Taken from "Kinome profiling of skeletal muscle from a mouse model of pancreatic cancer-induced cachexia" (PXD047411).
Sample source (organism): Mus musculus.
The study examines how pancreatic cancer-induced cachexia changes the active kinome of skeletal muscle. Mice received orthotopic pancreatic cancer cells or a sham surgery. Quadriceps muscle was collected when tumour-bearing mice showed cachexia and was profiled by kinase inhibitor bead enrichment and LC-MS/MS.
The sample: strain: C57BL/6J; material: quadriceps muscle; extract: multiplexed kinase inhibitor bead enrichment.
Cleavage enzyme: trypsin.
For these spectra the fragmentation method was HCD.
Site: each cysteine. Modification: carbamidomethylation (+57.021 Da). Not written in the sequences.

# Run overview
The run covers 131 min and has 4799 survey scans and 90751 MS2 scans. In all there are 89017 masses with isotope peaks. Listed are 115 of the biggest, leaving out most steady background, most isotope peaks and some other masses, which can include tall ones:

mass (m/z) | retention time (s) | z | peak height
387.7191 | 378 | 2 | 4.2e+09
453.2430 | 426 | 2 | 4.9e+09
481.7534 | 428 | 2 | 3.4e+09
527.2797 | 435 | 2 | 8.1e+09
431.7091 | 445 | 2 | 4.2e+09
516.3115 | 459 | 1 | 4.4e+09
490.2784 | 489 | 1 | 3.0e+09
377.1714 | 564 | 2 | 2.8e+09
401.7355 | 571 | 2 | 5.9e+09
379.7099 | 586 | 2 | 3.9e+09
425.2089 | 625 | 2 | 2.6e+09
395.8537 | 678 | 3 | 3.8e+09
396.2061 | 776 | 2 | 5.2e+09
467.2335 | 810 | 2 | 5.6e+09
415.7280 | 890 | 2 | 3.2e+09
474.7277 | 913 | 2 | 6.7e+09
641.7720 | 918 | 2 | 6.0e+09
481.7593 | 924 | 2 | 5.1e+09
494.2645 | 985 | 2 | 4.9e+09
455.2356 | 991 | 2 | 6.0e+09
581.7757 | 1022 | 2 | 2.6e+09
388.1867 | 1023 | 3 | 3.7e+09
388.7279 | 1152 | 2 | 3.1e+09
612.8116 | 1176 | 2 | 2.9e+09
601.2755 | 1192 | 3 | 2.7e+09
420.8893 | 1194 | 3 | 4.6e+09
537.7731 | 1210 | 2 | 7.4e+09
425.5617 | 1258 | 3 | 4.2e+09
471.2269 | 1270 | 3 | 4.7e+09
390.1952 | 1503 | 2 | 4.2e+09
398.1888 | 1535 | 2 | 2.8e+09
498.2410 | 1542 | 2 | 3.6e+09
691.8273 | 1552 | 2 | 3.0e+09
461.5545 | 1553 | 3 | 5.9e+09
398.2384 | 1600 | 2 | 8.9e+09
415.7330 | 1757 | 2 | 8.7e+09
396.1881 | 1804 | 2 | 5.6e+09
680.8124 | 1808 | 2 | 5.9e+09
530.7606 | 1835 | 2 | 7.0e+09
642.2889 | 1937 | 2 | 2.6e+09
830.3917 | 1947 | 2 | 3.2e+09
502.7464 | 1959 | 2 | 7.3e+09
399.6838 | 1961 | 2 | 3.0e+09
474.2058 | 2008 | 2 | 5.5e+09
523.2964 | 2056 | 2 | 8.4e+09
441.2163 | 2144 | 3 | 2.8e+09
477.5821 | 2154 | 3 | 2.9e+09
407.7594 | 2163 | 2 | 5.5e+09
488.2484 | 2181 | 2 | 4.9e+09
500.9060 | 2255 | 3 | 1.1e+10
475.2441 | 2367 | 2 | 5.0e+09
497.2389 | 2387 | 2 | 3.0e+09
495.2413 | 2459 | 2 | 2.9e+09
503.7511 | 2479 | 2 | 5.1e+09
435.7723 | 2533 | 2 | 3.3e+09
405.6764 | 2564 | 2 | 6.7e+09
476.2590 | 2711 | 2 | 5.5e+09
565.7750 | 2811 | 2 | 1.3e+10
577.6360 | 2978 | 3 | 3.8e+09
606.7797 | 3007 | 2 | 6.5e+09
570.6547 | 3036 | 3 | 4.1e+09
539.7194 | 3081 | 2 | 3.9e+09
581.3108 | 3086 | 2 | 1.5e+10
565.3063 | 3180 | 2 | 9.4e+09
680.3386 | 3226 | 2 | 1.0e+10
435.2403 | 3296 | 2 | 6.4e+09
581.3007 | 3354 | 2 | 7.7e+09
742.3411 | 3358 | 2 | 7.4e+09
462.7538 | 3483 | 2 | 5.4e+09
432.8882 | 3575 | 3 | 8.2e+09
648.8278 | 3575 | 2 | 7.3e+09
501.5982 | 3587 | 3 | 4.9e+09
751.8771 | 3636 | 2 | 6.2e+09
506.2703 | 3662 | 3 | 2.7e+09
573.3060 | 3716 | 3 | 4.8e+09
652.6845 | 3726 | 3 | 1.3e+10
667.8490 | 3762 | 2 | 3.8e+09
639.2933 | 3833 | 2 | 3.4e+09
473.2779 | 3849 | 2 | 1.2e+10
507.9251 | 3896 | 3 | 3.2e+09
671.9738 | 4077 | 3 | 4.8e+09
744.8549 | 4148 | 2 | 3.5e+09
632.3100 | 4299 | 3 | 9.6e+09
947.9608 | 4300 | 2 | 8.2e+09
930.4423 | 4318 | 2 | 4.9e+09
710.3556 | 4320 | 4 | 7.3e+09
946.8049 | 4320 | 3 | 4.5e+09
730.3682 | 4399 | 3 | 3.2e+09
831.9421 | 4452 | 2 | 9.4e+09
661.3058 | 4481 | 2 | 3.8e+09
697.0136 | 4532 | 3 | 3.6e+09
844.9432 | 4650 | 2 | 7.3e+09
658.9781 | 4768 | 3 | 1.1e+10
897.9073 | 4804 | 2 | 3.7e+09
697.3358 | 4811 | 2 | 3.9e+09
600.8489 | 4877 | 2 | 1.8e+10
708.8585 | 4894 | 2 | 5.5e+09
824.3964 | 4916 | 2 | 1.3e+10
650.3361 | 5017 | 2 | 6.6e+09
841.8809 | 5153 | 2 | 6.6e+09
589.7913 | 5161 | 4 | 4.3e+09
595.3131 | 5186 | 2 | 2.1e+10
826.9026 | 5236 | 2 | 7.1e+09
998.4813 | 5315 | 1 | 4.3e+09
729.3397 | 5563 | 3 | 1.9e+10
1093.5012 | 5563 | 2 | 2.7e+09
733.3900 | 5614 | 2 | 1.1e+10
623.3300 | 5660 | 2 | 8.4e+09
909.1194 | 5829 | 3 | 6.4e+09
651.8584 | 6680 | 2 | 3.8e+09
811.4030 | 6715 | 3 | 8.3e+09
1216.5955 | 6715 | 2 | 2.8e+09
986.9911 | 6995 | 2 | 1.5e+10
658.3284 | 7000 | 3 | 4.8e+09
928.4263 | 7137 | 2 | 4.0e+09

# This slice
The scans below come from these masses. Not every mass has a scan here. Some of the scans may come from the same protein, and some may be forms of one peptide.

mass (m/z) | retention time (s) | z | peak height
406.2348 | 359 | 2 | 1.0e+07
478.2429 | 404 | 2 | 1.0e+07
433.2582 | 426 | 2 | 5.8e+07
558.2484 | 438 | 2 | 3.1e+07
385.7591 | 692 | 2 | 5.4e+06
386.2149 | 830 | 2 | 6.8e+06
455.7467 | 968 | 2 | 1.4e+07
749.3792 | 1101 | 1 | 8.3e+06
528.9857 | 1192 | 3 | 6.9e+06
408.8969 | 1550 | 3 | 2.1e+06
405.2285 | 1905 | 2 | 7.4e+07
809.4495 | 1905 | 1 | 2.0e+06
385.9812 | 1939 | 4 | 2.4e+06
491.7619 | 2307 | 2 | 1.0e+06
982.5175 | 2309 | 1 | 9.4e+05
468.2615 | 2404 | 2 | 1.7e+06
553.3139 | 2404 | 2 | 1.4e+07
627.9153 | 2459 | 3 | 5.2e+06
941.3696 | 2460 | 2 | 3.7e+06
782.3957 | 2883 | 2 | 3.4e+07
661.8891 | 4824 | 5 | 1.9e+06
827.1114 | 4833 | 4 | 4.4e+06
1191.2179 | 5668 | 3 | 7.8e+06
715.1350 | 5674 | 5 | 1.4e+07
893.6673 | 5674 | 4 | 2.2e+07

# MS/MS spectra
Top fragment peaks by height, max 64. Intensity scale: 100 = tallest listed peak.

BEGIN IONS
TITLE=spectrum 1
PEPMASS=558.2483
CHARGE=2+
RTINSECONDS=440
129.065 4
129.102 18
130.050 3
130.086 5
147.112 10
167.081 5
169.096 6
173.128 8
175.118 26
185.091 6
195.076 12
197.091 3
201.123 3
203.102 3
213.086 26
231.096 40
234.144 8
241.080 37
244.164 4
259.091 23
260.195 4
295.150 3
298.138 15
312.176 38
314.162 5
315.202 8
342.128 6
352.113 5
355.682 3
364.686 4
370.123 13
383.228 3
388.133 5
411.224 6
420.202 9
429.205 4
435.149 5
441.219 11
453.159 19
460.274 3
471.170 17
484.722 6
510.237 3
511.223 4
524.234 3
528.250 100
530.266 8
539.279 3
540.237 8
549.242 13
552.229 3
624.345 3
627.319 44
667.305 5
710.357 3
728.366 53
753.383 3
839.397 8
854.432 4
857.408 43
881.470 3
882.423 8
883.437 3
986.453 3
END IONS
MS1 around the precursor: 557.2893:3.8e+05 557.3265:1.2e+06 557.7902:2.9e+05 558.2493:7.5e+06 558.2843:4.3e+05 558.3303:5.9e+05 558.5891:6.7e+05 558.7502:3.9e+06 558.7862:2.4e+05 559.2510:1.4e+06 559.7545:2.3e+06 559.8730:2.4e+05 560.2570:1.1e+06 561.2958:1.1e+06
Fragment ions: 173.13 int. TV-CO; 175.12 y1; 201.12 int. TV; 231.10 a2; 241.08 b2-H2O; 259.09 b2; 295.15 y2-NH3; 312.18 y2; 314.16 y5 2+; 355.68 y6-H2O 2+; 364.69 y6 2+; 370.12 b3-H2O; 388.13 b3; 420.20 y7-H2O 2+; 429.21 y7 2+; 441.22 y3; 471.17 b4-H2O; 484.72 y8-H2O 2+; 510.24 y4-H2O; 511.22 y4-NH3; 528.25 y4; 549.24 precursor-H2O 2+; 627.32 y5; 710.36 y6-H2O; 728.37 y6; 839.40 y7-H2O; 857.41 y7; 986.45 y8
Putative peptide: EEETVSEHR (confident, 99%)
Source protein: Titin (Ttn, A2ASS6)

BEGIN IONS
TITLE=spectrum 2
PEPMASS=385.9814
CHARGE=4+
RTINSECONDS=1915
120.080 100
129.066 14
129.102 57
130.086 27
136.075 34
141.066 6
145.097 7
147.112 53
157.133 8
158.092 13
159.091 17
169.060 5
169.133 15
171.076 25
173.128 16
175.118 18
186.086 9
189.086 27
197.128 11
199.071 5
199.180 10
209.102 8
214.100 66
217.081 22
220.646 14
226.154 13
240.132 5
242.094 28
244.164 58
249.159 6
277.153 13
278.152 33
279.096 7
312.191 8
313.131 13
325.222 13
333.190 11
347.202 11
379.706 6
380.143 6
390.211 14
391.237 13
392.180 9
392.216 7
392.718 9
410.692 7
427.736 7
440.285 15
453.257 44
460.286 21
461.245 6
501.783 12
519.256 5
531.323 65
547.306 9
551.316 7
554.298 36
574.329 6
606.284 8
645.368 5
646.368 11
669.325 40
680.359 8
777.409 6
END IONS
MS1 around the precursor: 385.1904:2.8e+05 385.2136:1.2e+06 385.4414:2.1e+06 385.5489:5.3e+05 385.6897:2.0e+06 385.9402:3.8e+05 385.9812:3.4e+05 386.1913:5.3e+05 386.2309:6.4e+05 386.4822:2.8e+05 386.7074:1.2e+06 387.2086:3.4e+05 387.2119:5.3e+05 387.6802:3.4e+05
Fragment ions: 129.10 y1-H2O; 130.09 y1-NH3; 147.11 y1; 220.65 y4 2+; 226.15 b2; 244.16 y2; 325.22 b3; 440.29 y4; 453.26 b8 2+; 501.78 b9 2+; 551.32 b5; 680.36 b6
Putative peptide: KPVPEEKPPVPVPK (confident, 99%)
Source protein: Titin (Ttn, A2ASS6)
Probably mixed in: NALAHALQSAR, charge 3, m/z 384.55; its peaks: 175.12 y1; 186.09 b2; 333.19 y3; 461.25 y4; 574.33 y5; 645.37 y6

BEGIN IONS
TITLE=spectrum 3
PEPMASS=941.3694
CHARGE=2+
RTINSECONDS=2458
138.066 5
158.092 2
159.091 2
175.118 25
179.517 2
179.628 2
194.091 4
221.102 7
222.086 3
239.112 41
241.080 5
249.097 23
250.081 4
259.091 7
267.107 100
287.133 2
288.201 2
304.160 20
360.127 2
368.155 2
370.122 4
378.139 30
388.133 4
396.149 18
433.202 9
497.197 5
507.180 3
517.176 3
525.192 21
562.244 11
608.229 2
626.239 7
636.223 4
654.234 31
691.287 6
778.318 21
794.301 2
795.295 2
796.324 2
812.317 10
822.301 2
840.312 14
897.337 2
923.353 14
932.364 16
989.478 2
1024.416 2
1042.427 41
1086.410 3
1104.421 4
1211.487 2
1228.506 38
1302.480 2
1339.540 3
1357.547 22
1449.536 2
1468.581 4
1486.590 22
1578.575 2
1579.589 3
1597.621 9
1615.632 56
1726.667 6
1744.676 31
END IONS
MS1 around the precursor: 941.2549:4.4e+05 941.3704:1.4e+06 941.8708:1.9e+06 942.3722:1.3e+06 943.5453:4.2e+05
Fragment ions: 158.09 y1-NH3; 159.09 Imm-W; 175.12 y1; 239.11 a2; 241.08 int. EE-H2O; 249.10 b2-H2O; 259.09 int. EE; 267.11 b2; 287.13 y2-NH3; 304.16 y2; 368.16 a3; 370.12 int. EEE-H2O; 378.14 b3-H2O; 388.13 int. EEE; 396.15 b3; 433.20 y3; 497.20 a4; 507.18 b4-H2O; 517.18 int. EEEE; 525.19 b4; 562.24 y4; 626.24 a5; 636.22 b5-H2O; 654.23 b5; 691.29 y5; 778.32 y6; 812.32 a6; 822.30 b6-H2O; 840.31 b6; 923.35 b7-H2O; 932.36 precursor-H2O 2+; 1024.42 y8-H2O; 1042.43 y8; 1086.41 b8-H2O; 1104.42 b8; 1211.49 y9-NH3; 1228.51 y9; 1302.48 b10-H2O; 1339.54 y10-H2O; 1357.55 y10; 1449.54 b11; 1468.58 y11-H2O; 1486.59 y11; 1578.58 b12; 1579.59 b12 M+1; 1597.62 y12-H2O; 1615.63 y12; 1726.67 y13-H2O; 1744.68 y13
Putative peptide: HEEEEWTYSEEEER (confident, 99%)
Source protein: Titin (Ttn, A2ASS6)

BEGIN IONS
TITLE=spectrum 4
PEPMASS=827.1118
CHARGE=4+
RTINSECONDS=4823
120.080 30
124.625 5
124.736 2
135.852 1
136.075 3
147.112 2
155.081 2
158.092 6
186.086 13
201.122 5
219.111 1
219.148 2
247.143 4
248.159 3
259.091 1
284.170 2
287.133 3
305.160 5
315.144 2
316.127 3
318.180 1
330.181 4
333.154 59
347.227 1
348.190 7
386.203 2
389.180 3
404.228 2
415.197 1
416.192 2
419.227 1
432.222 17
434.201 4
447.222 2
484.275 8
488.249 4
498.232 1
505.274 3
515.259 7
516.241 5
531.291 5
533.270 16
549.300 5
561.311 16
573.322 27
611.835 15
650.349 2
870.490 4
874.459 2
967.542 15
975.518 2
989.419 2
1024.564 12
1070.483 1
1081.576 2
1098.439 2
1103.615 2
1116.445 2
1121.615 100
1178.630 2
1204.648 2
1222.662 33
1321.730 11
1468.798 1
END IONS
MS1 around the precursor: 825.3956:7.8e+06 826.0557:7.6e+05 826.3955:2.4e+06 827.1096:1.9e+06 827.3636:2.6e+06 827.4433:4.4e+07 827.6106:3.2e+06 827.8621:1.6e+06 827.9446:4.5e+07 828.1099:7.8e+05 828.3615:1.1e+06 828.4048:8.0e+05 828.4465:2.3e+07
Fragment ions: 136.08 Imm-Y; 147.11 y1; 259.09 b2; 284.17 y2; 989.42 y15 2+; 1070.48 y8; 1098.44 b9-H2O; 1116.45 b9
Putative peptide: EEVEAHEEYIVEEEEEYVHEEEYVHK (possible, 60%)
Source protein: Titin (Ttn, A2ASS6), if the peptide is right
Probably mixed in: NAFVTPGPPSIPEVTK, charge 2, m/z 827.44; its peaks: 186.09 b2; 248.16 y2; 333.15 b3; 347.23 y3; 432.22 b4; 533.27 b5; 573.32 y5; 870.49 y8; 967.54 y9; 1024.56 y10; 1121.62 y11; 1222.66 y12; 1321.73 y13; 1468.80 y14

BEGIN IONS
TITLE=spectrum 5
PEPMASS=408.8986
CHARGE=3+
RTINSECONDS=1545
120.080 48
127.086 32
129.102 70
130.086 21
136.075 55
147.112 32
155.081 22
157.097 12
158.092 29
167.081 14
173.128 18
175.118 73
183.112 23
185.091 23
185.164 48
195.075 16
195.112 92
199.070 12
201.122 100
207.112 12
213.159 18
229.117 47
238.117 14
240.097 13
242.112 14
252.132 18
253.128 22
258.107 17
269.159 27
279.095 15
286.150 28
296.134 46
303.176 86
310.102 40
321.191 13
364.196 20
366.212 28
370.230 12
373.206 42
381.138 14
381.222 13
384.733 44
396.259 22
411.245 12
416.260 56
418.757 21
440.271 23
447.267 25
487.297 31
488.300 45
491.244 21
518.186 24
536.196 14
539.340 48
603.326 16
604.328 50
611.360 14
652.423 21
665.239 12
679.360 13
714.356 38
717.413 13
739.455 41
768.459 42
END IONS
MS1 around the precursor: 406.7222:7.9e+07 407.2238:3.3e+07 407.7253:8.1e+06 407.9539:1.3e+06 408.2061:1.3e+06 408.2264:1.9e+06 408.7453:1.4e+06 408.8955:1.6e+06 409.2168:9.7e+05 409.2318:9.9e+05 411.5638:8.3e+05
Fragment ions: 129.10 y1-H2O; 130.09 y1-NH3; 147.11 y1; 201.12 a2; 229.12 b2; 373.21 y3; 384.73 y7 2+; 768.46 y7
Putative peptide: VEVEPAKVPEK (probable, 90%)
Source protein: Titin (Ttn, A2ASS6)
Probably mixed in: QEYDEAGPSIVHRK, charge 4, m/z 407.95; its peaks: 258.11 b2; 440.27 y3; 536.20 b4; 539.34 y4; 652.42 y5; 665.24 b5; 739.46 y6

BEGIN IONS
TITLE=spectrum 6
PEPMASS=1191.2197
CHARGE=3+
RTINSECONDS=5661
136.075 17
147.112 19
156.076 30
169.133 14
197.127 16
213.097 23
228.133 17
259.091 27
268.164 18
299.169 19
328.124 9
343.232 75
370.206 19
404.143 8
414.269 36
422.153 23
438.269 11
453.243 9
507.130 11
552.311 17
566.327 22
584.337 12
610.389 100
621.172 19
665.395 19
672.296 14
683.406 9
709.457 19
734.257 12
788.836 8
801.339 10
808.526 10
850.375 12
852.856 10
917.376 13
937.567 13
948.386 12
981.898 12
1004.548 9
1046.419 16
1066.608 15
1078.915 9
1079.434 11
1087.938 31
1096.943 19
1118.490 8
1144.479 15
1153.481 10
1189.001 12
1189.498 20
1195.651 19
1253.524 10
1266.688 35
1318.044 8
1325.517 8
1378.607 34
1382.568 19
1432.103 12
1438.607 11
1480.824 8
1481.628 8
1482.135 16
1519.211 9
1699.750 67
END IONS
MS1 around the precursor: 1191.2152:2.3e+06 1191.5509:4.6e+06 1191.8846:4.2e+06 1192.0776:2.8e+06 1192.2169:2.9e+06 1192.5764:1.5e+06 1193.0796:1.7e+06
Fragment ions: 136.08 Imm-Y; 147.11 y1; 169.13 int. VP-CO; 197.13 int. VP; 259.09 b2; 268.16 int. PVA; 343.23 y3; 404.14 b3-H2O; 414.27 y4; 422.15 b3; 610.39 y6; 672.30 b5; 709.46 y7; 801.34 b6; 808.53 y8; 852.86 b13 2+; 917.38 b14 2+; 937.57 y9; 981.90 b15 2+; 1046.42 b16 2+; 1066.61 y10; 1087.94 b17-H2O 2+; 1096.94 b17 2+; 1144.48 b18-H2O 2+; 1153.48 b18 2+; 1189.00 b19 2+; 1189.50 b19 2+ M+1; 1195.65 y11; 1253.52 b20 2+; 1266.69 y12; 1318.04 b21 2+; 1325.52 b10; 1382.57 b22 2+; 1432.10 b23 2+; 1438.61 b11; 1480.82 y14; 1481.63 b24 2+; 1482.14 b24 2+ M+1; 1519.21 y26 2+
Putative peptide: EEYIHEEEEHLHEEEETIAEEEVVPVAPVK (confident, 99%)
Source protein: Titin (Ttn, A2ASS6)

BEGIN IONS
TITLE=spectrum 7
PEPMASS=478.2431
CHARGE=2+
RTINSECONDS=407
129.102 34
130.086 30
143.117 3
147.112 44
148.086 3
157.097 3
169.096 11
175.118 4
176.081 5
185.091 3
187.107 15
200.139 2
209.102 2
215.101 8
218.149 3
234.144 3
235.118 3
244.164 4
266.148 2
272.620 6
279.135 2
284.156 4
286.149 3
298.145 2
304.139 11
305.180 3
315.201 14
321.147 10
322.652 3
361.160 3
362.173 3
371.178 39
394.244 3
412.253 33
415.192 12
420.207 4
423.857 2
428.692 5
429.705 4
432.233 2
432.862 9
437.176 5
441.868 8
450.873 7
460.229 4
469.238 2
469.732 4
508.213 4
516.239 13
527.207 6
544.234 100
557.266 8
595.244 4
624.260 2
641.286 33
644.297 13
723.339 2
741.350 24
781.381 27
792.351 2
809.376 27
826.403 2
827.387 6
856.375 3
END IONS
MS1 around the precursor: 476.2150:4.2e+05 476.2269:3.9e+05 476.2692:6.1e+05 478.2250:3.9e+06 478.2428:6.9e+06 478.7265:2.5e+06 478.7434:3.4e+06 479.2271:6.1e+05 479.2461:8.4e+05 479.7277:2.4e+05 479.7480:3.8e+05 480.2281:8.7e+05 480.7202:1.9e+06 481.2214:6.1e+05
Fragment ions: 129.10 y1-H2O; 130.09 y1-NH3; 147.11 y1; 169.10 int. PA; 200.14 y2-H2O; 218.15 y2; 266.15 int. PPA; 272.62 b4 2+; 286.15 b2; 315.20 y3; 321.15 b5 2+; 361.16 b6-NH3 2+; 394.24 y4-H2O; 412.25 y4; 415.19 b3; 469.24 precursor-H2O 2+; 469.73 precursor-NH3 2+; 516.24 a4; 527.21 b4-NH3; 544.23 b4; 624.26 b5-NH3; 641.29 b5; 781.38 a7; 792.35 b7-NH3; 809.38 b7
Putative peptide: REEEPPAK (confident, 99%)
Source protein: Titin (Ttn, A2ASS6)

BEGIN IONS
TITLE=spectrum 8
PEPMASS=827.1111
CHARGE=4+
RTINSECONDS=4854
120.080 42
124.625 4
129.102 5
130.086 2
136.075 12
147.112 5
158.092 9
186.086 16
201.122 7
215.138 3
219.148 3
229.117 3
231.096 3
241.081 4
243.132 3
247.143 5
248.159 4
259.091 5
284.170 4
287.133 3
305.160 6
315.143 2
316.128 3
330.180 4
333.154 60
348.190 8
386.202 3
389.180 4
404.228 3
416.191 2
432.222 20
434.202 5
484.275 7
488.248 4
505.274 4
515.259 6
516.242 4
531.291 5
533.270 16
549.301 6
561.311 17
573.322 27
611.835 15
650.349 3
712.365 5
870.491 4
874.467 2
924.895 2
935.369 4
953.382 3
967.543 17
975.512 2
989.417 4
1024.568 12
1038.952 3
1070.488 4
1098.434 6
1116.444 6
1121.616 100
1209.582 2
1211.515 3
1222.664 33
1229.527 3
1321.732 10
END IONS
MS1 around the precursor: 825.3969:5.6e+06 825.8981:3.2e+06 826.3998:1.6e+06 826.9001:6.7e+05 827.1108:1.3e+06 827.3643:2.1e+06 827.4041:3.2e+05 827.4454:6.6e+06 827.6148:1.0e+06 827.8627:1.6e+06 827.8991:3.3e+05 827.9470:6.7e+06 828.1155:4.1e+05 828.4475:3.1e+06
Fragment ions: 129.10 y1-H2O; 130.09 y1-NH3; 136.08 Imm-Y; 147.11 y1; 231.10 a2; 241.08 b2-H2O; 259.09 b2; 284.17 y2; 924.90 y14 2+; 935.37 b8-H2O; 953.38 b8; 989.42 y15 2+; 1038.95 y16 2+; 1070.49 y8; 1098.43 b9-H2O; 1116.44 b9; 1211.52 b10-H2O; 1229.53 b10
Putative peptide: EEVEAHEEYIVEEEEEYVHEEEYVHK (probable, 90%)
Source protein: Titin (Ttn, A2ASS6)
Probably mixed in: NAFVTPGPPSIPEVTK, charge 2, m/z 827.45; its peaks: 186.09 b2; 248.16 y2; 333.15 b3; 432.22 b4; 533.27 b5; 573.32 y5; 870.49 y8; 967.54 y9; 1024.57 y10; 1121.62 y11; 1222.66 y12; 1321.73 y13

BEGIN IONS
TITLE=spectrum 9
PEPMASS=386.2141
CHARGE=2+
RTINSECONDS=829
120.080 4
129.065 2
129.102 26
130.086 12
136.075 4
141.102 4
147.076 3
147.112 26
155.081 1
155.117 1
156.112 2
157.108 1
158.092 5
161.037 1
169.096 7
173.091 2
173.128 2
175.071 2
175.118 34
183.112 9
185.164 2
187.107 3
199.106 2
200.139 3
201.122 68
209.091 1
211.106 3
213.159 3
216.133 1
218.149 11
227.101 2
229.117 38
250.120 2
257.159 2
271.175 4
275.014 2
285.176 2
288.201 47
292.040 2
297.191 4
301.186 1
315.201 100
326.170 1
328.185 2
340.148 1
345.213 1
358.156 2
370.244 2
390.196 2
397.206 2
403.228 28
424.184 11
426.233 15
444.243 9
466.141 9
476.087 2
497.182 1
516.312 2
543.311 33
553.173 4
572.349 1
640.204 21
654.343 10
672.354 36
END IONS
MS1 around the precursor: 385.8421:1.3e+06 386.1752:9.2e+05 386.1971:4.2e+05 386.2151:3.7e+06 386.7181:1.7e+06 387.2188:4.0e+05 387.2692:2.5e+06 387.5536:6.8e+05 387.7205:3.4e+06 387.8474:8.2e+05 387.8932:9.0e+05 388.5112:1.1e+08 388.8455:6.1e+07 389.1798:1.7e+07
Relative to scan 5, this peptide measures about 453.26 Da lighter. Shared peaks include scan 5's b2 and y1. Shifted by that mass: scan 5's y7 to 315.20 (y3 here).
Fragment ions: 129.10 y1-H2O; 130.09 y1-NH3; 141.10 int. PA-CO; 147.11 y1; 169.10 int. PA; 199.11 int. EP-CO; 200.14 y2-H2O; 201.12 a2; 209.09 int. EP-H2O; 211.11 b2-H2O; 218.15 y2; 227.10 int. EP; 229.12 b2; 297.19 y3-H2O; 315.20 y3; 326.17 int. VEP; 328.19 b3; 397.21 int. VEPA; 426.23 y4-H2O; 444.24 y4; 543.31 y5; 654.34 y6-H2O; 672.35 y6
Putative peptide: VEVEPAK (confident, 99%)
Source protein: Titin (Ttn, A2ASS6)

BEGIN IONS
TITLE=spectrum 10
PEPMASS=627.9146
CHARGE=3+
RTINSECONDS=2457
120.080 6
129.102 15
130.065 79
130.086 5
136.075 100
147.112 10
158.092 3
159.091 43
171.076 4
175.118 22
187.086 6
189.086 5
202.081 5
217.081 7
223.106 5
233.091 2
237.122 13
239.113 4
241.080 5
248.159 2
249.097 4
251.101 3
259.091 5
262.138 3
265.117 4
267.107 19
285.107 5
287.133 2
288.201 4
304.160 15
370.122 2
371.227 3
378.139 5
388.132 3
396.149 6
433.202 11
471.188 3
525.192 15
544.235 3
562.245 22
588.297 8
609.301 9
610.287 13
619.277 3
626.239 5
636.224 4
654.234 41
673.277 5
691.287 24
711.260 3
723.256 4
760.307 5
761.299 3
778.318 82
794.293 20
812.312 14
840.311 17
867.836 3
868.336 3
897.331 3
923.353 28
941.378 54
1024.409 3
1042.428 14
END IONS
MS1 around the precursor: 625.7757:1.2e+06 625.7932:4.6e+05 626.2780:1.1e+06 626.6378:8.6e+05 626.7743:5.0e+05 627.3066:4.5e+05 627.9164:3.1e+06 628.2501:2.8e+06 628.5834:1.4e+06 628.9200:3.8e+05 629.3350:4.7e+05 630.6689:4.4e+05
Same neutral mass as scan 3, at another charge and at about the same time. Recurring here: that scan's b6, y1, y2, y3, y4, y5, y6 and y8.
Fragment ions: 136.08 Imm-Y; 158.09 y1-NH3; 159.09 Imm-W; 175.12 y1; 189.09 int. SE-CO; 217.08 int. SE; 223.11 int. YS-CO; 233.09 int. YS-H2O; 237.12 int. TY-CO; 239.11 a2; 241.08 int. EE-H2O; 249.10 b2-H2O; 251.10 int. YS; 259.09 int. EE; 265.12 int. TY; 267.11 b2; 287.13 y2-NH3; 304.16 y2; 370.12 int. EEE-H2O; 378.14 b3-H2O; 388.13 int. EEE; 396.15 b3; 433.20 y3; 471.19 b7 2+; 525.19 b4; 544.24 y4-H2O; 562.25 y4; 626.24 a5; 636.22 b5-H2O; 654.23 b5; 673.28 y5-H2O; 691.29 y5; 760.31 y6-H2O; 778.32 y6; 812.31 a6; 840.31 b6; 923.35 b7-H2O; 1024.41 y8-H2O; 1042.43 y8
Putative peptide: HEEEEWTYSEEEER (confident, 99%)
Source protein: Titin (Ttn, A2ASS6)

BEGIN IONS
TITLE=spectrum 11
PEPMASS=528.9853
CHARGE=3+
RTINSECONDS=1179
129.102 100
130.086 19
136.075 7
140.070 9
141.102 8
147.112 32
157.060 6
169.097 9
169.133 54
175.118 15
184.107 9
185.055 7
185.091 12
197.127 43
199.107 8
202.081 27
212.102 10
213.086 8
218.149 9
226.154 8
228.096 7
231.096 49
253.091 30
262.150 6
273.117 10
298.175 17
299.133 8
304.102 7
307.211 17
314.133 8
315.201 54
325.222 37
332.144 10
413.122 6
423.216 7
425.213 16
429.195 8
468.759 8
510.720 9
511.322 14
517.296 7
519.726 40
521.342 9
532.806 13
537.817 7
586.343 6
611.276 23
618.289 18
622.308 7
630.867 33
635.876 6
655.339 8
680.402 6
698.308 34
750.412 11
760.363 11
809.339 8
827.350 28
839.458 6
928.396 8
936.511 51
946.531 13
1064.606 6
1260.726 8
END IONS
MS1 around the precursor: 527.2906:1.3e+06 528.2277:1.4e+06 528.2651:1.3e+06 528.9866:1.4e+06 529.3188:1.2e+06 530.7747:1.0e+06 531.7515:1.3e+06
Fragment ions: 129.10 y1-H2O; 130.09 y1-NH3; 147.11 y1; 218.15 y2; 226.15 b2; 298.18 y3-NH3; 307.21 b3-H2O; 315.20 y3; 325.22 b3; 468.76 y9 2+; 511.32 y5; 521.34 b5; 532.81 y10 2+; 537.82 b10 2+; 586.34 b11 2+; 630.87 y12 2+; 635.88 b12 2+; 680.40 y13 2+; 750.41 y7-H2O; 839.46 y8; 936.51 y9; 1064.61 y10; 1260.73 y12
Putative peptide: KPVPVKPAQEPVPAK (confident, 99%)
Source protein: Titin (Ttn, A2ASS6)

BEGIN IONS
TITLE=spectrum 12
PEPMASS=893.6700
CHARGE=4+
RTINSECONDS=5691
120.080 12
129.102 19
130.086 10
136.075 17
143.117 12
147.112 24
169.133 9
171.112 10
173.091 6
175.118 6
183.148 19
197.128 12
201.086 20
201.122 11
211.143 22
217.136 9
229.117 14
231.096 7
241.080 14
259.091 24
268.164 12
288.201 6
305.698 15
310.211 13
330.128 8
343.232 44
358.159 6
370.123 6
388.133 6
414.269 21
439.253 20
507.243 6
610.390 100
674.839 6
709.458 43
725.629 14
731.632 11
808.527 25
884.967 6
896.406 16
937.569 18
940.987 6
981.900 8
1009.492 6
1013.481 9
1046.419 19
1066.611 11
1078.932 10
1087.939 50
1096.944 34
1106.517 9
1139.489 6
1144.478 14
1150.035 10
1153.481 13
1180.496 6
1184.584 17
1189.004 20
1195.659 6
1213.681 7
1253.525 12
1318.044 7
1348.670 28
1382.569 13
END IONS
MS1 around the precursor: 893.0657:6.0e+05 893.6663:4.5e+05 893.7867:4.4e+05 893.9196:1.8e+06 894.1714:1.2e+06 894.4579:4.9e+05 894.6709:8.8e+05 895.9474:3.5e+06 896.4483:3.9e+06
Same neutral mass as scan 6, in a different charge state. The peaks in common include that scan's y3, y4, y6, y7, y8, y9, y10 and y11.
Fragment ions: 129.10 y1-H2O; 130.09 y1-NH3; 136.08 Imm-Y; 143.12 int. VA-CO; 147.11 y1; 169.13 int. VP-CO; 171.11 int. VA; 173.09 int. AE-CO; 197.13 int. VP; 201.09 int. AE; 201.12 int. EV-CO; 229.12 int. EV; 231.10 a2; 241.08 b2-H2O; 259.09 b2; 268.16 int. PVA; 305.70 y6 2+; 330.13 int. AEE; 343.23 y3; 358.16 int. EEV; 370.12 int. EEE-H2O; 388.13 int. EEE; 414.27 y4; 610.39 y6; 709.46 y7; 731.63 b17 3+; 808.53 y8; 937.57 y9; 981.90 b15 2+; 1046.42 b16 2+; 1066.61 y10; 1087.94 b17-H2O 2+; 1096.94 b17 2+; 1144.48 b18-H2O 2+; 1153.48 b18 2+; 1189.00 b19 2+; 1195.66 y11; 1253.53 b20 2+; 1318.04 b21 2+; 1382.57 b22 2+
Putative peptide: EEYIHEEEEHLHEEEETIAEEEVVPVAPVK (probable, 90%)
Source protein: Titin (Ttn, A2ASS6)

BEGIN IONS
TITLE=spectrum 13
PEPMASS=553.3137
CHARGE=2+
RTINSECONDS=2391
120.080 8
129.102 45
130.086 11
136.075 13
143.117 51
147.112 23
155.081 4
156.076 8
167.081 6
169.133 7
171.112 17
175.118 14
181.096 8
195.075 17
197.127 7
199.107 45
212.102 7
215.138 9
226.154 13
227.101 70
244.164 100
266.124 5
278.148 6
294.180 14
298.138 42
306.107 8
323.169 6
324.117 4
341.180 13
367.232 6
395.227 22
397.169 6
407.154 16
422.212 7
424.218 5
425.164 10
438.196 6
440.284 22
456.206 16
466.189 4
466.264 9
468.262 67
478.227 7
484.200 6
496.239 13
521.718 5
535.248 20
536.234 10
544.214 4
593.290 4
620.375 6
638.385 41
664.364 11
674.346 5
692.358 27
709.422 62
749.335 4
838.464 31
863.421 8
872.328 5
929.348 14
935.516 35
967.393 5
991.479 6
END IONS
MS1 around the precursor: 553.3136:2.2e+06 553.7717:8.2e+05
Fragment ions: 129.10 y1-H2O; 130.09 y1-NH3; 143.12 a2; 147.11 y1; 169.13 int. VP-CO; 171.11 b2; 181.10 int. PT-H2O; 197.13 int. VP; 199.11 int. PT; 226.15 y2-H2O; 227.10 int. PE; 244.16 y2; 294.18 int. PVP; 298.14 int. PEA; 395.23 int. PTPV; 440.28 y4; 468.26 y9 2+; 496.24 int. PEAPT; 593.29 int. PEAPTP; 620.38 y6-H2O; 638.39 y6; 709.42 y7; 838.46 y8; 935.52 y9
Putative peptide: AVPEAPTPVPK (confident, 99%)
Source protein: Titin (Ttn, A2ASS6)

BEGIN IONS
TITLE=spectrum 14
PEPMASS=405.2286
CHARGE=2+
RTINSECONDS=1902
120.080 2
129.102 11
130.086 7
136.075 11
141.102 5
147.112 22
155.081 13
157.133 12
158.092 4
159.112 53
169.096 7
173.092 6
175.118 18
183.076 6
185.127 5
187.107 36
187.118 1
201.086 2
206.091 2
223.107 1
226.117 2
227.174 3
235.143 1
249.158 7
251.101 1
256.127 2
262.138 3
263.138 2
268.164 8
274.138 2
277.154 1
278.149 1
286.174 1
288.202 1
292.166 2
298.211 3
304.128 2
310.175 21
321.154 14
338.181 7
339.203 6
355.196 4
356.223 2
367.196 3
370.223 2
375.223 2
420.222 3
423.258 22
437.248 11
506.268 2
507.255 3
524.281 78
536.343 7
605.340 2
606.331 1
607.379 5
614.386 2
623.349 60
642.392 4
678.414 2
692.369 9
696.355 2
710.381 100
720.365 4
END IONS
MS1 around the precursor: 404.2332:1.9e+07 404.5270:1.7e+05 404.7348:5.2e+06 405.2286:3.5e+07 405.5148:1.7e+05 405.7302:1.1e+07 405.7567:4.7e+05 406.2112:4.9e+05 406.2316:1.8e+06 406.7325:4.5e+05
Fragment ions: 136.08 Imm-Y; 158.09 y1-NH3; 159.11 a2; 169.10 b2-H2O; 175.12 y1; 187.11 b2; 235.14 int. VY-CO; 256.13 int. SVS-H2O; 263.14 int. VY; 268.16 b3-H2O; 274.14 int. SVS; 286.17 b3; 321.15 y2-NH3; 338.18 y2; 355.20 b4-H2O; 420.22 y3-NH3; 437.25 y3; 506.27 y4-H2O; 507.26 y4-NH3; 524.28 y4; 605.34 y5-H2O; 623.35 y5; 692.37 y6-H2O; 710.38 y6
Putative peptide: VSVSVYR (confident, 99%)
Source protein: Titin (Ttn, A2ASS6)

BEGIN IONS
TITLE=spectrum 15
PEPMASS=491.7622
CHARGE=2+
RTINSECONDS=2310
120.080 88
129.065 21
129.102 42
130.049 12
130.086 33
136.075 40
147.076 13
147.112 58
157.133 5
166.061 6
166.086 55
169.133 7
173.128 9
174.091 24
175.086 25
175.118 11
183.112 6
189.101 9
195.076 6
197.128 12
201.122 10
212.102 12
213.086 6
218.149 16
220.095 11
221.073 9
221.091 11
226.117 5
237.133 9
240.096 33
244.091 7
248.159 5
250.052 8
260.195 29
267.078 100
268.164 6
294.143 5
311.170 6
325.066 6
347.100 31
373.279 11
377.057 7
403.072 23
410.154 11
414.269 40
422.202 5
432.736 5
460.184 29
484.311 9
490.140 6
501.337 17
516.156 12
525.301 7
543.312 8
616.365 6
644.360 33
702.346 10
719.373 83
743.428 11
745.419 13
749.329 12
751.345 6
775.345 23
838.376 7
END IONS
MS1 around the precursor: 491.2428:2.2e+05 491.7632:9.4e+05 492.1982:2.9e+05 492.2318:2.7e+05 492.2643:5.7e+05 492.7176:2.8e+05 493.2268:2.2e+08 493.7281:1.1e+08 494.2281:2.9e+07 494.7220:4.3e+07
Fragment ions: 129.10 y1-H2O; 130.09 y1-NH3; 147.11 y1; 201.12 y2-NH3; 212.10 a2; 218.15 y2; 240.10 b2; 268.16 int. PVA; 311.17 a3; 414.27 y4; 422.20 b4-H2O; 525.30 y5-H2O; 543.31 y5; 644.36 y6; 743.43 y7
Putative peptide: [-17.0265]-QQVTEPVAK (confident, 99%)
Source protein: Titin (Ttn, A2ASS6)

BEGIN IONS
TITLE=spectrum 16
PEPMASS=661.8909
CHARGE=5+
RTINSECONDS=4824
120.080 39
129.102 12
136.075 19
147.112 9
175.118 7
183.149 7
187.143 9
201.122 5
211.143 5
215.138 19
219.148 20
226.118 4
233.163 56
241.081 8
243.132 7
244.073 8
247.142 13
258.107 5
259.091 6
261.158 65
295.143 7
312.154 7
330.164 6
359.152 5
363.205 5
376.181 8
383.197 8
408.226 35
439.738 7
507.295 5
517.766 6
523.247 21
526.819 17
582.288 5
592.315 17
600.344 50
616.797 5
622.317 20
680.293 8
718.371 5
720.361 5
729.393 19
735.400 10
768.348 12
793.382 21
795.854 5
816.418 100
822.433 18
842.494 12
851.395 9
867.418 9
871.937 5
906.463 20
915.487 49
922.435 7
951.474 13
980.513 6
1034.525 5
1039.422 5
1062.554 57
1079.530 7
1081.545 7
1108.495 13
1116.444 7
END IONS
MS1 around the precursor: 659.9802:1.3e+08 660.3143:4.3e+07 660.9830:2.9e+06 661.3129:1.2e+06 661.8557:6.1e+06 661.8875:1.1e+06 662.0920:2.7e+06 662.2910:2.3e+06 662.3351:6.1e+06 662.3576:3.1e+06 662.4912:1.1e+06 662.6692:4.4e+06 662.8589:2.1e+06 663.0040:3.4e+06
Same neutral mass as scan 8, in a different charge state and at about the same time. Recurring here: scan 8's b2, b9 and y1.
Fragment ions: 129.10 y1-H2O; 136.08 Imm-Y; 147.11 y1; 241.08 b2-H2O; 259.09 b2; 330.16 a3; 795.85 y12 2+; 1116.44 b9
Putative peptide: EEVEAHEEYIVEEEEEYVHEEEYVHK (possible, 60%)
Source protein: Titin (Ttn, A2ASS6), if the peptide is right
Probably mixed in: LEGDHQLLQESLVFDNK, charge 3, m/z 662.33; its peaks: 243.13 b2; 261.16 y2; 376.18 y3; 523.25 y4; 622.32 y5; 735.40 y6; 793.38 b7; 822.43 y7; 906.46 b8; 951.47 y8; 1034.53 b9; 1079.53 y9

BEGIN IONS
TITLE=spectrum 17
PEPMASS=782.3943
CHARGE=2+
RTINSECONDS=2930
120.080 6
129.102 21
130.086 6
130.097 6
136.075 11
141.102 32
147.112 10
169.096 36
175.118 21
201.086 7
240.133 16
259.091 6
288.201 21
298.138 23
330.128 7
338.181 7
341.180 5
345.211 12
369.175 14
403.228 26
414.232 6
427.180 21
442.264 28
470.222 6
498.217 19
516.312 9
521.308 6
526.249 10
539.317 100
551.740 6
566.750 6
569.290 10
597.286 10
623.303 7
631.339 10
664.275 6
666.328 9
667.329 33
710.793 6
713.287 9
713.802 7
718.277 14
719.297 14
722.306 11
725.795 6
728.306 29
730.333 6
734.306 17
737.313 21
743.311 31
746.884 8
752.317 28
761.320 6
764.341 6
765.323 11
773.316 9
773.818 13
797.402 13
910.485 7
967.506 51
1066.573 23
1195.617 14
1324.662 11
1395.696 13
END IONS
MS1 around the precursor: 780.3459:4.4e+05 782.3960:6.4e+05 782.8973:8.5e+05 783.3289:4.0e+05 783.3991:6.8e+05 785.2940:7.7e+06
Fragment ions: 129.10 y1-H2O; 130.09 y1-NH3; 141.10 a2; 147.11 y1; 169.10 b2; 201.09 int. AE; 240.13 b3; 259.09 int. EE; 298.14 int. PAE; 330.13 int. AEE; 341.18 a4; 345.21 y3; 369.18 b4; 427.18 int. PAEE; 442.26 y4; 470.22 a5; 498.22 b5; 521.31 y5-H2O; 526.25 int. PAEEV; 539.32 y5; 569.29 a6; 597.29 b6; 746.88 y14 2+; 797.40 y7; 910.49 y8; 967.51 y9; 1066.57 y10; 1195.62 y11; 1324.66 y12; 1395.70 y13
Putative peptide: APAEEVGIEEPPPTK (confident, 99%)
Source protein: Titin (Ttn, A2ASS6)

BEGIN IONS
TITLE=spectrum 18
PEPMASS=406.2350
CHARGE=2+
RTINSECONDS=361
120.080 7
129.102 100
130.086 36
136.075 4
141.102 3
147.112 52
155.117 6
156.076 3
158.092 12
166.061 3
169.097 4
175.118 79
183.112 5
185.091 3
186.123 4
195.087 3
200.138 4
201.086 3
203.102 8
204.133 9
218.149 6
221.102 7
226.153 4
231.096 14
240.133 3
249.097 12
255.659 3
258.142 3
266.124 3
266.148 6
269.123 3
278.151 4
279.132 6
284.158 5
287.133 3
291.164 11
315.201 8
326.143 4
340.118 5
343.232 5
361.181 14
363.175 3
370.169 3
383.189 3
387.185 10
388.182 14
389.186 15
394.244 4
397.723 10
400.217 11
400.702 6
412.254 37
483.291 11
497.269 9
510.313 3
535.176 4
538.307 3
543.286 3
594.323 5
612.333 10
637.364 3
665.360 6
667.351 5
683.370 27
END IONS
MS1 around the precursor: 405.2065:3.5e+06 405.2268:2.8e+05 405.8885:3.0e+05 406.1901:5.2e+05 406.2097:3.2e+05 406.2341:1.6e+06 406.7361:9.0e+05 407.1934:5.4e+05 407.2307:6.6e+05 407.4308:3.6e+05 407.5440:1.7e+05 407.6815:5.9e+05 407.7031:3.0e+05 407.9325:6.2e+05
Fragment ions: 129.10 y1-H2O; 130.09 y1-NH3; 147.11 y1; 183.11 b2-NH3; 200.14 b2; 218.15 y2; 240.13 b5-H2O 2+; 266.15 int. APP; 315.20 y3; 383.19 b4-NH3; 394.24 y4-H2O; 397.72 precursor-NH3 2+; 400.22 b4; 412.25 y4; 483.29 y5; 497.27 b5; 594.32 b6; 612.33 y6; 637.36 a7; 665.36 b7; 683.37 y7
Putative peptide: KAEAPPAK (confident, 99%)
Source protein: Titin (Ttn, A2ASS6)

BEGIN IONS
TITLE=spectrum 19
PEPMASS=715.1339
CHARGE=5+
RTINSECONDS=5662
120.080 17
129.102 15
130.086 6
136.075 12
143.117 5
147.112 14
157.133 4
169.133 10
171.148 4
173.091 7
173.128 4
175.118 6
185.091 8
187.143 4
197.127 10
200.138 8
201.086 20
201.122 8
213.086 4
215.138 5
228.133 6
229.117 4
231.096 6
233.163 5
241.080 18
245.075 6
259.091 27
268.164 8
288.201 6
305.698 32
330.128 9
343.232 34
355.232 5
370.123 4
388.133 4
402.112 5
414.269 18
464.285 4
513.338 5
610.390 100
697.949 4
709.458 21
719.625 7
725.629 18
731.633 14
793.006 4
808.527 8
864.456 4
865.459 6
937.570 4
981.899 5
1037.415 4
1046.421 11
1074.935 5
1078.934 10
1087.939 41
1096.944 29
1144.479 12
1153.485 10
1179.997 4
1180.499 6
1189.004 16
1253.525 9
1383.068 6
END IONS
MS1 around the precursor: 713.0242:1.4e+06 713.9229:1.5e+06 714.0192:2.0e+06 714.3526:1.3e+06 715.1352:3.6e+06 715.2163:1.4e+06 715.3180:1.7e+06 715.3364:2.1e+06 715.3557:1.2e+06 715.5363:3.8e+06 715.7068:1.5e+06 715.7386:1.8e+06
Same neutral mass as scan 6, in a different charge state and at about the same time. Shared peaks include scan 6's b20 2+, y1, y3, y4, y6, y7, y8 and y9.
Fragment ions: 129.10 y1-H2O; 130.09 y1-NH3; 136.08 Imm-Y; 147.11 y1; 169.13 int. VP-CO; 173.09 int. AE-CO; 187.14 int. TI-CO; 197.13 int. VP; 201.09 int. AE; 201.12 int. EV-CO; 215.14 int. TI; 229.12 int. EV; 231.10 a2; 241.08 b2-H2O; 259.09 b2; 268.16 int. PVA; 305.70 y6 2+; 330.13 int. AEE; 343.23 y3; 355.23 y7 2+; 370.12 int. EEE-H2O; 388.13 int. EEE; 414.27 y4; 464.29 int. PVAPV; 513.34 y5; 610.39 y6; 697.95 b16 3+; 709.46 y7; 731.63 b17 3+; 793.01 b19 3+; 808.53 y8; 937.57 y9; 981.90 b15 2+; 1037.42 b16-H2O 2+; 1046.42 b16 2+; 1087.94 b17-H2O 2+; 1096.94 b17 2+; 1144.48 b18-H2O 2+; 1153.49 b18 2+; 1180.00 b19-H2O 2+; 1180.50 b19-H2O 2+ M+1; 1189.00 b19 2+; 1253.53 b20 2+
Putative peptide: EEYIHEEEEHLHEEEETIAEEEVVPVAPVK (confident, 99%)
Source protein: Titin (Ttn, A2ASS6)

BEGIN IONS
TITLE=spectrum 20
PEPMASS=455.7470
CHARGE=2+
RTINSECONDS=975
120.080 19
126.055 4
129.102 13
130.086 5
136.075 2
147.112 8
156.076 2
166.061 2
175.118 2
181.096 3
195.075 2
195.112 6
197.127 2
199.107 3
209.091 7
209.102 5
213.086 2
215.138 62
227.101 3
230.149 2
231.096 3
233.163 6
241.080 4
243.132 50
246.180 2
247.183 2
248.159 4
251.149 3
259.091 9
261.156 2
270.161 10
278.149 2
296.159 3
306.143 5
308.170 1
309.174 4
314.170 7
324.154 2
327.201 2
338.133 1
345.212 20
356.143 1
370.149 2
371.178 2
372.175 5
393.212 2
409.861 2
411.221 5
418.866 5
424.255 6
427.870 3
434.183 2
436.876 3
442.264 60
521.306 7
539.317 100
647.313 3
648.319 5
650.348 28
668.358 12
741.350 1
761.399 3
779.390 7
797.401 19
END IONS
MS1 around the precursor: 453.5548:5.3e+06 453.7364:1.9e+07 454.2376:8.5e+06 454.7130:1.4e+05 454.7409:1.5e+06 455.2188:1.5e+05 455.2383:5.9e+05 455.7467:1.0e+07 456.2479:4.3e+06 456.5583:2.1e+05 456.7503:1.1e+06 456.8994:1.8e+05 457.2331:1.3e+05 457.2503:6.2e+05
Relative to scan 17, this peptide measures about 653.29 Da lighter. Recurring here: that scan's y1, y3, y4, y5 and y7.
Fragment ions: 129.10 y1-H2O; 130.09 y1-NH3; 147.11 y1; 181.10 int. PT-H2O; 195.11 int. PP; 199.11 int. PT; 209.09 int. EP-H2O; 215.14 a2; 227.10 int. EP; 230.15 y2-H2O; 231.10 int. EE-CO; 241.08 int. EE-H2O; 243.13 b2; 248.16 y2; 259.09 int. EE; 261.16 y5-H2O 2+; 270.16 y5 2+; 278.15 int. PPT-H2O; 296.16 int. PPT; 306.14 int. EPP-H2O; 324.15 int. EPP; 327.20 y3-H2O; 338.13 int. EEP-H2O; 345.21 y3; 356.14 int. EEP; 372.18 b3; 393.21 int. PPPT; 424.26 y4-H2O; 442.26 y4; 521.31 y5-H2O; 539.32 y5; 650.35 y6-H2O; 668.36 y6; 779.39 y7-H2O; 797.40 y7
Putative peptide: IEEPPPTK (confident, 99%)
Source protein: Titin (Ttn, A2ASS6)

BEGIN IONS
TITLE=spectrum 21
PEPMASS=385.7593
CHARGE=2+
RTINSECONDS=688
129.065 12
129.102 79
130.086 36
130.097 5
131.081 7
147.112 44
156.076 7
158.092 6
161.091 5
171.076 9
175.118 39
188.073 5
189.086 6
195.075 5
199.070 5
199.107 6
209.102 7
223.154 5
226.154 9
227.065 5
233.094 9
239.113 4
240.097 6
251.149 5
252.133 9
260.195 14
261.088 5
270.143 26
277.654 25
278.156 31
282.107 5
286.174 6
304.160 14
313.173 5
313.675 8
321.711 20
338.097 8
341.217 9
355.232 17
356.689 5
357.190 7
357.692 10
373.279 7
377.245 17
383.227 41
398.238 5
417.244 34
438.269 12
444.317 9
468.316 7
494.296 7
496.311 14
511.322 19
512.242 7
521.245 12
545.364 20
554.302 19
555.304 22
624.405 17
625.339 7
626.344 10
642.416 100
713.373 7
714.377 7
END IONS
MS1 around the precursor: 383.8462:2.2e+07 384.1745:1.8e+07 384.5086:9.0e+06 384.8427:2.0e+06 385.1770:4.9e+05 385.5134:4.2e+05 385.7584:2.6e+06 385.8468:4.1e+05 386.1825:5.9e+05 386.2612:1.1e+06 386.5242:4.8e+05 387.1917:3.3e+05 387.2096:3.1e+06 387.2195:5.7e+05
Fragment ions: 129.10 y1-H2O; 130.09 y1-NH3; 147.11 y1; 226.15 b2; 252.13 int. PTA-H2O; 260.20 y2; 270.14 int. PTA; 286.17 int. TAL; 321.71 y6 2+; 373.28 y3; 377.25 precursor-NH3 2+; 383.23 int. PTAL; 398.24 b4; 444.32 y4; 494.30 b5-NH3; 496.31 int. PTALL; 511.32 b5; 545.36 y5; 624.41 b6; 642.42 y6
Putative peptide: KPTALLK (confident, 99%)
Source protein: Titin (Ttn, A2ASS6)

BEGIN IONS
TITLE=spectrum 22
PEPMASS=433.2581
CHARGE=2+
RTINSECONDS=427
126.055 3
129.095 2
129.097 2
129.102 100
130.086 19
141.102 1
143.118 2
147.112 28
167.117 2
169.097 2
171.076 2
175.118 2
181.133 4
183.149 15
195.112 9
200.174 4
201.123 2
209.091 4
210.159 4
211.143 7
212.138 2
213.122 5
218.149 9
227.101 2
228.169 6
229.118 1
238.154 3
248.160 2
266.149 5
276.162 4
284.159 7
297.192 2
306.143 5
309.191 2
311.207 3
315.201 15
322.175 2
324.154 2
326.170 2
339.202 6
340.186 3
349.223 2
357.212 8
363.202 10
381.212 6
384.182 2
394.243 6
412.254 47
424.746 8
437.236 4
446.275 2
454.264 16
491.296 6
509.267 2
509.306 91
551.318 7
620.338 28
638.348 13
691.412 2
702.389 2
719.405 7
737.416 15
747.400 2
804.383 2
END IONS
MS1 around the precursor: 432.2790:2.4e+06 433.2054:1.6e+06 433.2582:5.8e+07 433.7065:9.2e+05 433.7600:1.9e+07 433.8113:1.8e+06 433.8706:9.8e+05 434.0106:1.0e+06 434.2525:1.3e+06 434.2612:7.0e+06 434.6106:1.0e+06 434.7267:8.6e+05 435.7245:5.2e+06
Fragment ions: 129.10 y1-H2O; 130.09 y1-NH3; 141.10 int. PA-CO; 147.11 y1; 167.12 int. PP-CO; 169.10 int. PA; 195.11 int. PP; 200.17 a2; 201.12 y2-NH3; 209.09 int. EP-H2O; 210.16 b2-H2O; 211.14 b2-NH3; 218.15 y2; 227.10 int. EP; 228.17 b2; 229.12 int. VE; 266.15 int. PPA; 276.16 b5 2+; 297.19 y3-H2O; 306.14 int. EPP-H2O; 315.20 y3; 324.15 int. EPP; 326.17 int. VEP; 339.20 b3-H2O; 340.19 b3-NH3; 357.21 b3; 363.20 int. PPPA; 394.24 y4-H2O; 412.25 y4; 424.75 precursor-NH3 2+; 437.24 b4-NH3; 454.26 b4; 509.31 y5; 551.32 b5; 620.34 y6-H2O; 638.35 y6; 691.41 a7; 719.41 b7; 737.42 y7
Putative peptide: KVEPPPAK (confident, 99%)
Source protein: Titin (Ttn, A2ASS6) (or a close relative)

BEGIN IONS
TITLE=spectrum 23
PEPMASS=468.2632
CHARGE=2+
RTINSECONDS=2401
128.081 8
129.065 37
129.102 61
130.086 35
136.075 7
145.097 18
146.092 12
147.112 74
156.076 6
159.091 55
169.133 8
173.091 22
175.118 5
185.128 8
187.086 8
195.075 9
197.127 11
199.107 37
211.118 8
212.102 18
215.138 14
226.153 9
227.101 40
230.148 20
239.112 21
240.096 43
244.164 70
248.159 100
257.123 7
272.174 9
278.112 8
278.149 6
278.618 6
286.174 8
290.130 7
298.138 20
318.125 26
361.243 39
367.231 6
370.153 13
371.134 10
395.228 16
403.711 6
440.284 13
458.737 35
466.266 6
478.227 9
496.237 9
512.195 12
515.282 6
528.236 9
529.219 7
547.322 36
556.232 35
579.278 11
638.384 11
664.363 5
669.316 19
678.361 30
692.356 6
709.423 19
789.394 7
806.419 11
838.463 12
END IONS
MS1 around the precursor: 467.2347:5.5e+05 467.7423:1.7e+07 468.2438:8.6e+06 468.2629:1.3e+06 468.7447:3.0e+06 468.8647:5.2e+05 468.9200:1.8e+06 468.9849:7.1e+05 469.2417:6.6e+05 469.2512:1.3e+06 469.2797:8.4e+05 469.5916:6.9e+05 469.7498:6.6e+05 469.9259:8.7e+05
Relative to scan 13, this peptide measures about 170.10 Da lighter. The two peak together, so the shorter may have broken off the longer in the ion source. Recurring here: that scan's y1, y2, y4, y6, y7 and y8.
Fragment ions: 129.10 y1-H2O; 130.09 y1-NH3; 147.11 y1; 199.11 a2; 226.15 y2-H2O; 227.10 b2; 244.16 y2; 298.14 b3; 395.23 int. PTPV; 440.28 y4; 478.23 b5-H2O; 496.24 b5; 638.38 y6; 664.36 a7; 692.36 b7; 709.42 y7; 838.46 y8
Putative peptide: PEAPTPVPK (confident, 99%)
Source protein: Titin (Ttn, A2ASS6)

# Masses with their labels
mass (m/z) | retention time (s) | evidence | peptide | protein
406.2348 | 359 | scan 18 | KAEAPPAK | Ttn
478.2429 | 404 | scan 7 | REEEPPAK | Ttn
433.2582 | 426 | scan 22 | KVEPPPAK | Ttn (or a close relative)
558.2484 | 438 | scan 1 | EEETVSEHR | Ttn
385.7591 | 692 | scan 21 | KPTALLK | Ttn
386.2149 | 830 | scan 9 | VEVEPAK | Ttn
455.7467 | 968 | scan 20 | IEEPPPTK | Ttn
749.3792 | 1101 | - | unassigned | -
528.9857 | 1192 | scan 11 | KPVPVKPAQEPVPAK | Ttn
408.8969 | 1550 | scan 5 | VEVEPAKVPEK | Ttn
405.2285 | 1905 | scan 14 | VSVSVYR | Ttn
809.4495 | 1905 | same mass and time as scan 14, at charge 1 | VSVSVYR | Ttn
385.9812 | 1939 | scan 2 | KPVPEEKPPVPVPK | Ttn
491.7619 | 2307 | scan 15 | [-17.0265]-QQVTEPVAK | Ttn
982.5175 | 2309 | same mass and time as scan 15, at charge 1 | [-17.0265]-QQVTEPVAK | Ttn
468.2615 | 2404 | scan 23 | PEAPTPVPK | Ttn
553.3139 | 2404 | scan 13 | AVPEAPTPVPK | Ttn
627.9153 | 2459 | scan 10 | HEEEEWTYSEEEER | Ttn
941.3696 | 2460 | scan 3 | HEEEEWTYSEEEER | Ttn
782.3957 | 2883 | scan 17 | APAEEVGIEEPPPTK | Ttn
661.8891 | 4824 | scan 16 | EEVEAHEEYIVEEEEEYVHEEEYVHK (uncertain) | Ttn, if the peptide is right
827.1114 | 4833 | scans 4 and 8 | EEVEAHEEYIVEEEEEYVHEEEYVHK | Ttn
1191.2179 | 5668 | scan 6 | EEYIHEEEEHLHEEEETIAEEEVVPVAPVK | Ttn
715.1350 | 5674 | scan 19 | EEYIHEEEEHLHEEEETIAEEEVVPVAPVK | Ttn
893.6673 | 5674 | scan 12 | EEYIHEEEEHLHEEEETIAEEEVVPVAPVK | Ttn

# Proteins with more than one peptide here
- Scans 1, 2, 3, 5, 6, 7, 8, 9, 10, 11, 12, 13, 14, 15, 17, 18, 19, 20, 21, 22 and 23: 18 peptides of Titin (Ttn, A2ASS6). These scans cover residues 10369-10389, 10425-10435, 10447-10454, 10494-10508, 10557-10564, 10606-10614, 10665-10679, 10734-10742, 10786-10811, 10824-10853, 10914-10935, 10977-10983 and 11211-11229 of its 35213 residues. 1 of the peptides could also come from a close relative. Scans 4 and 16 may belong here too.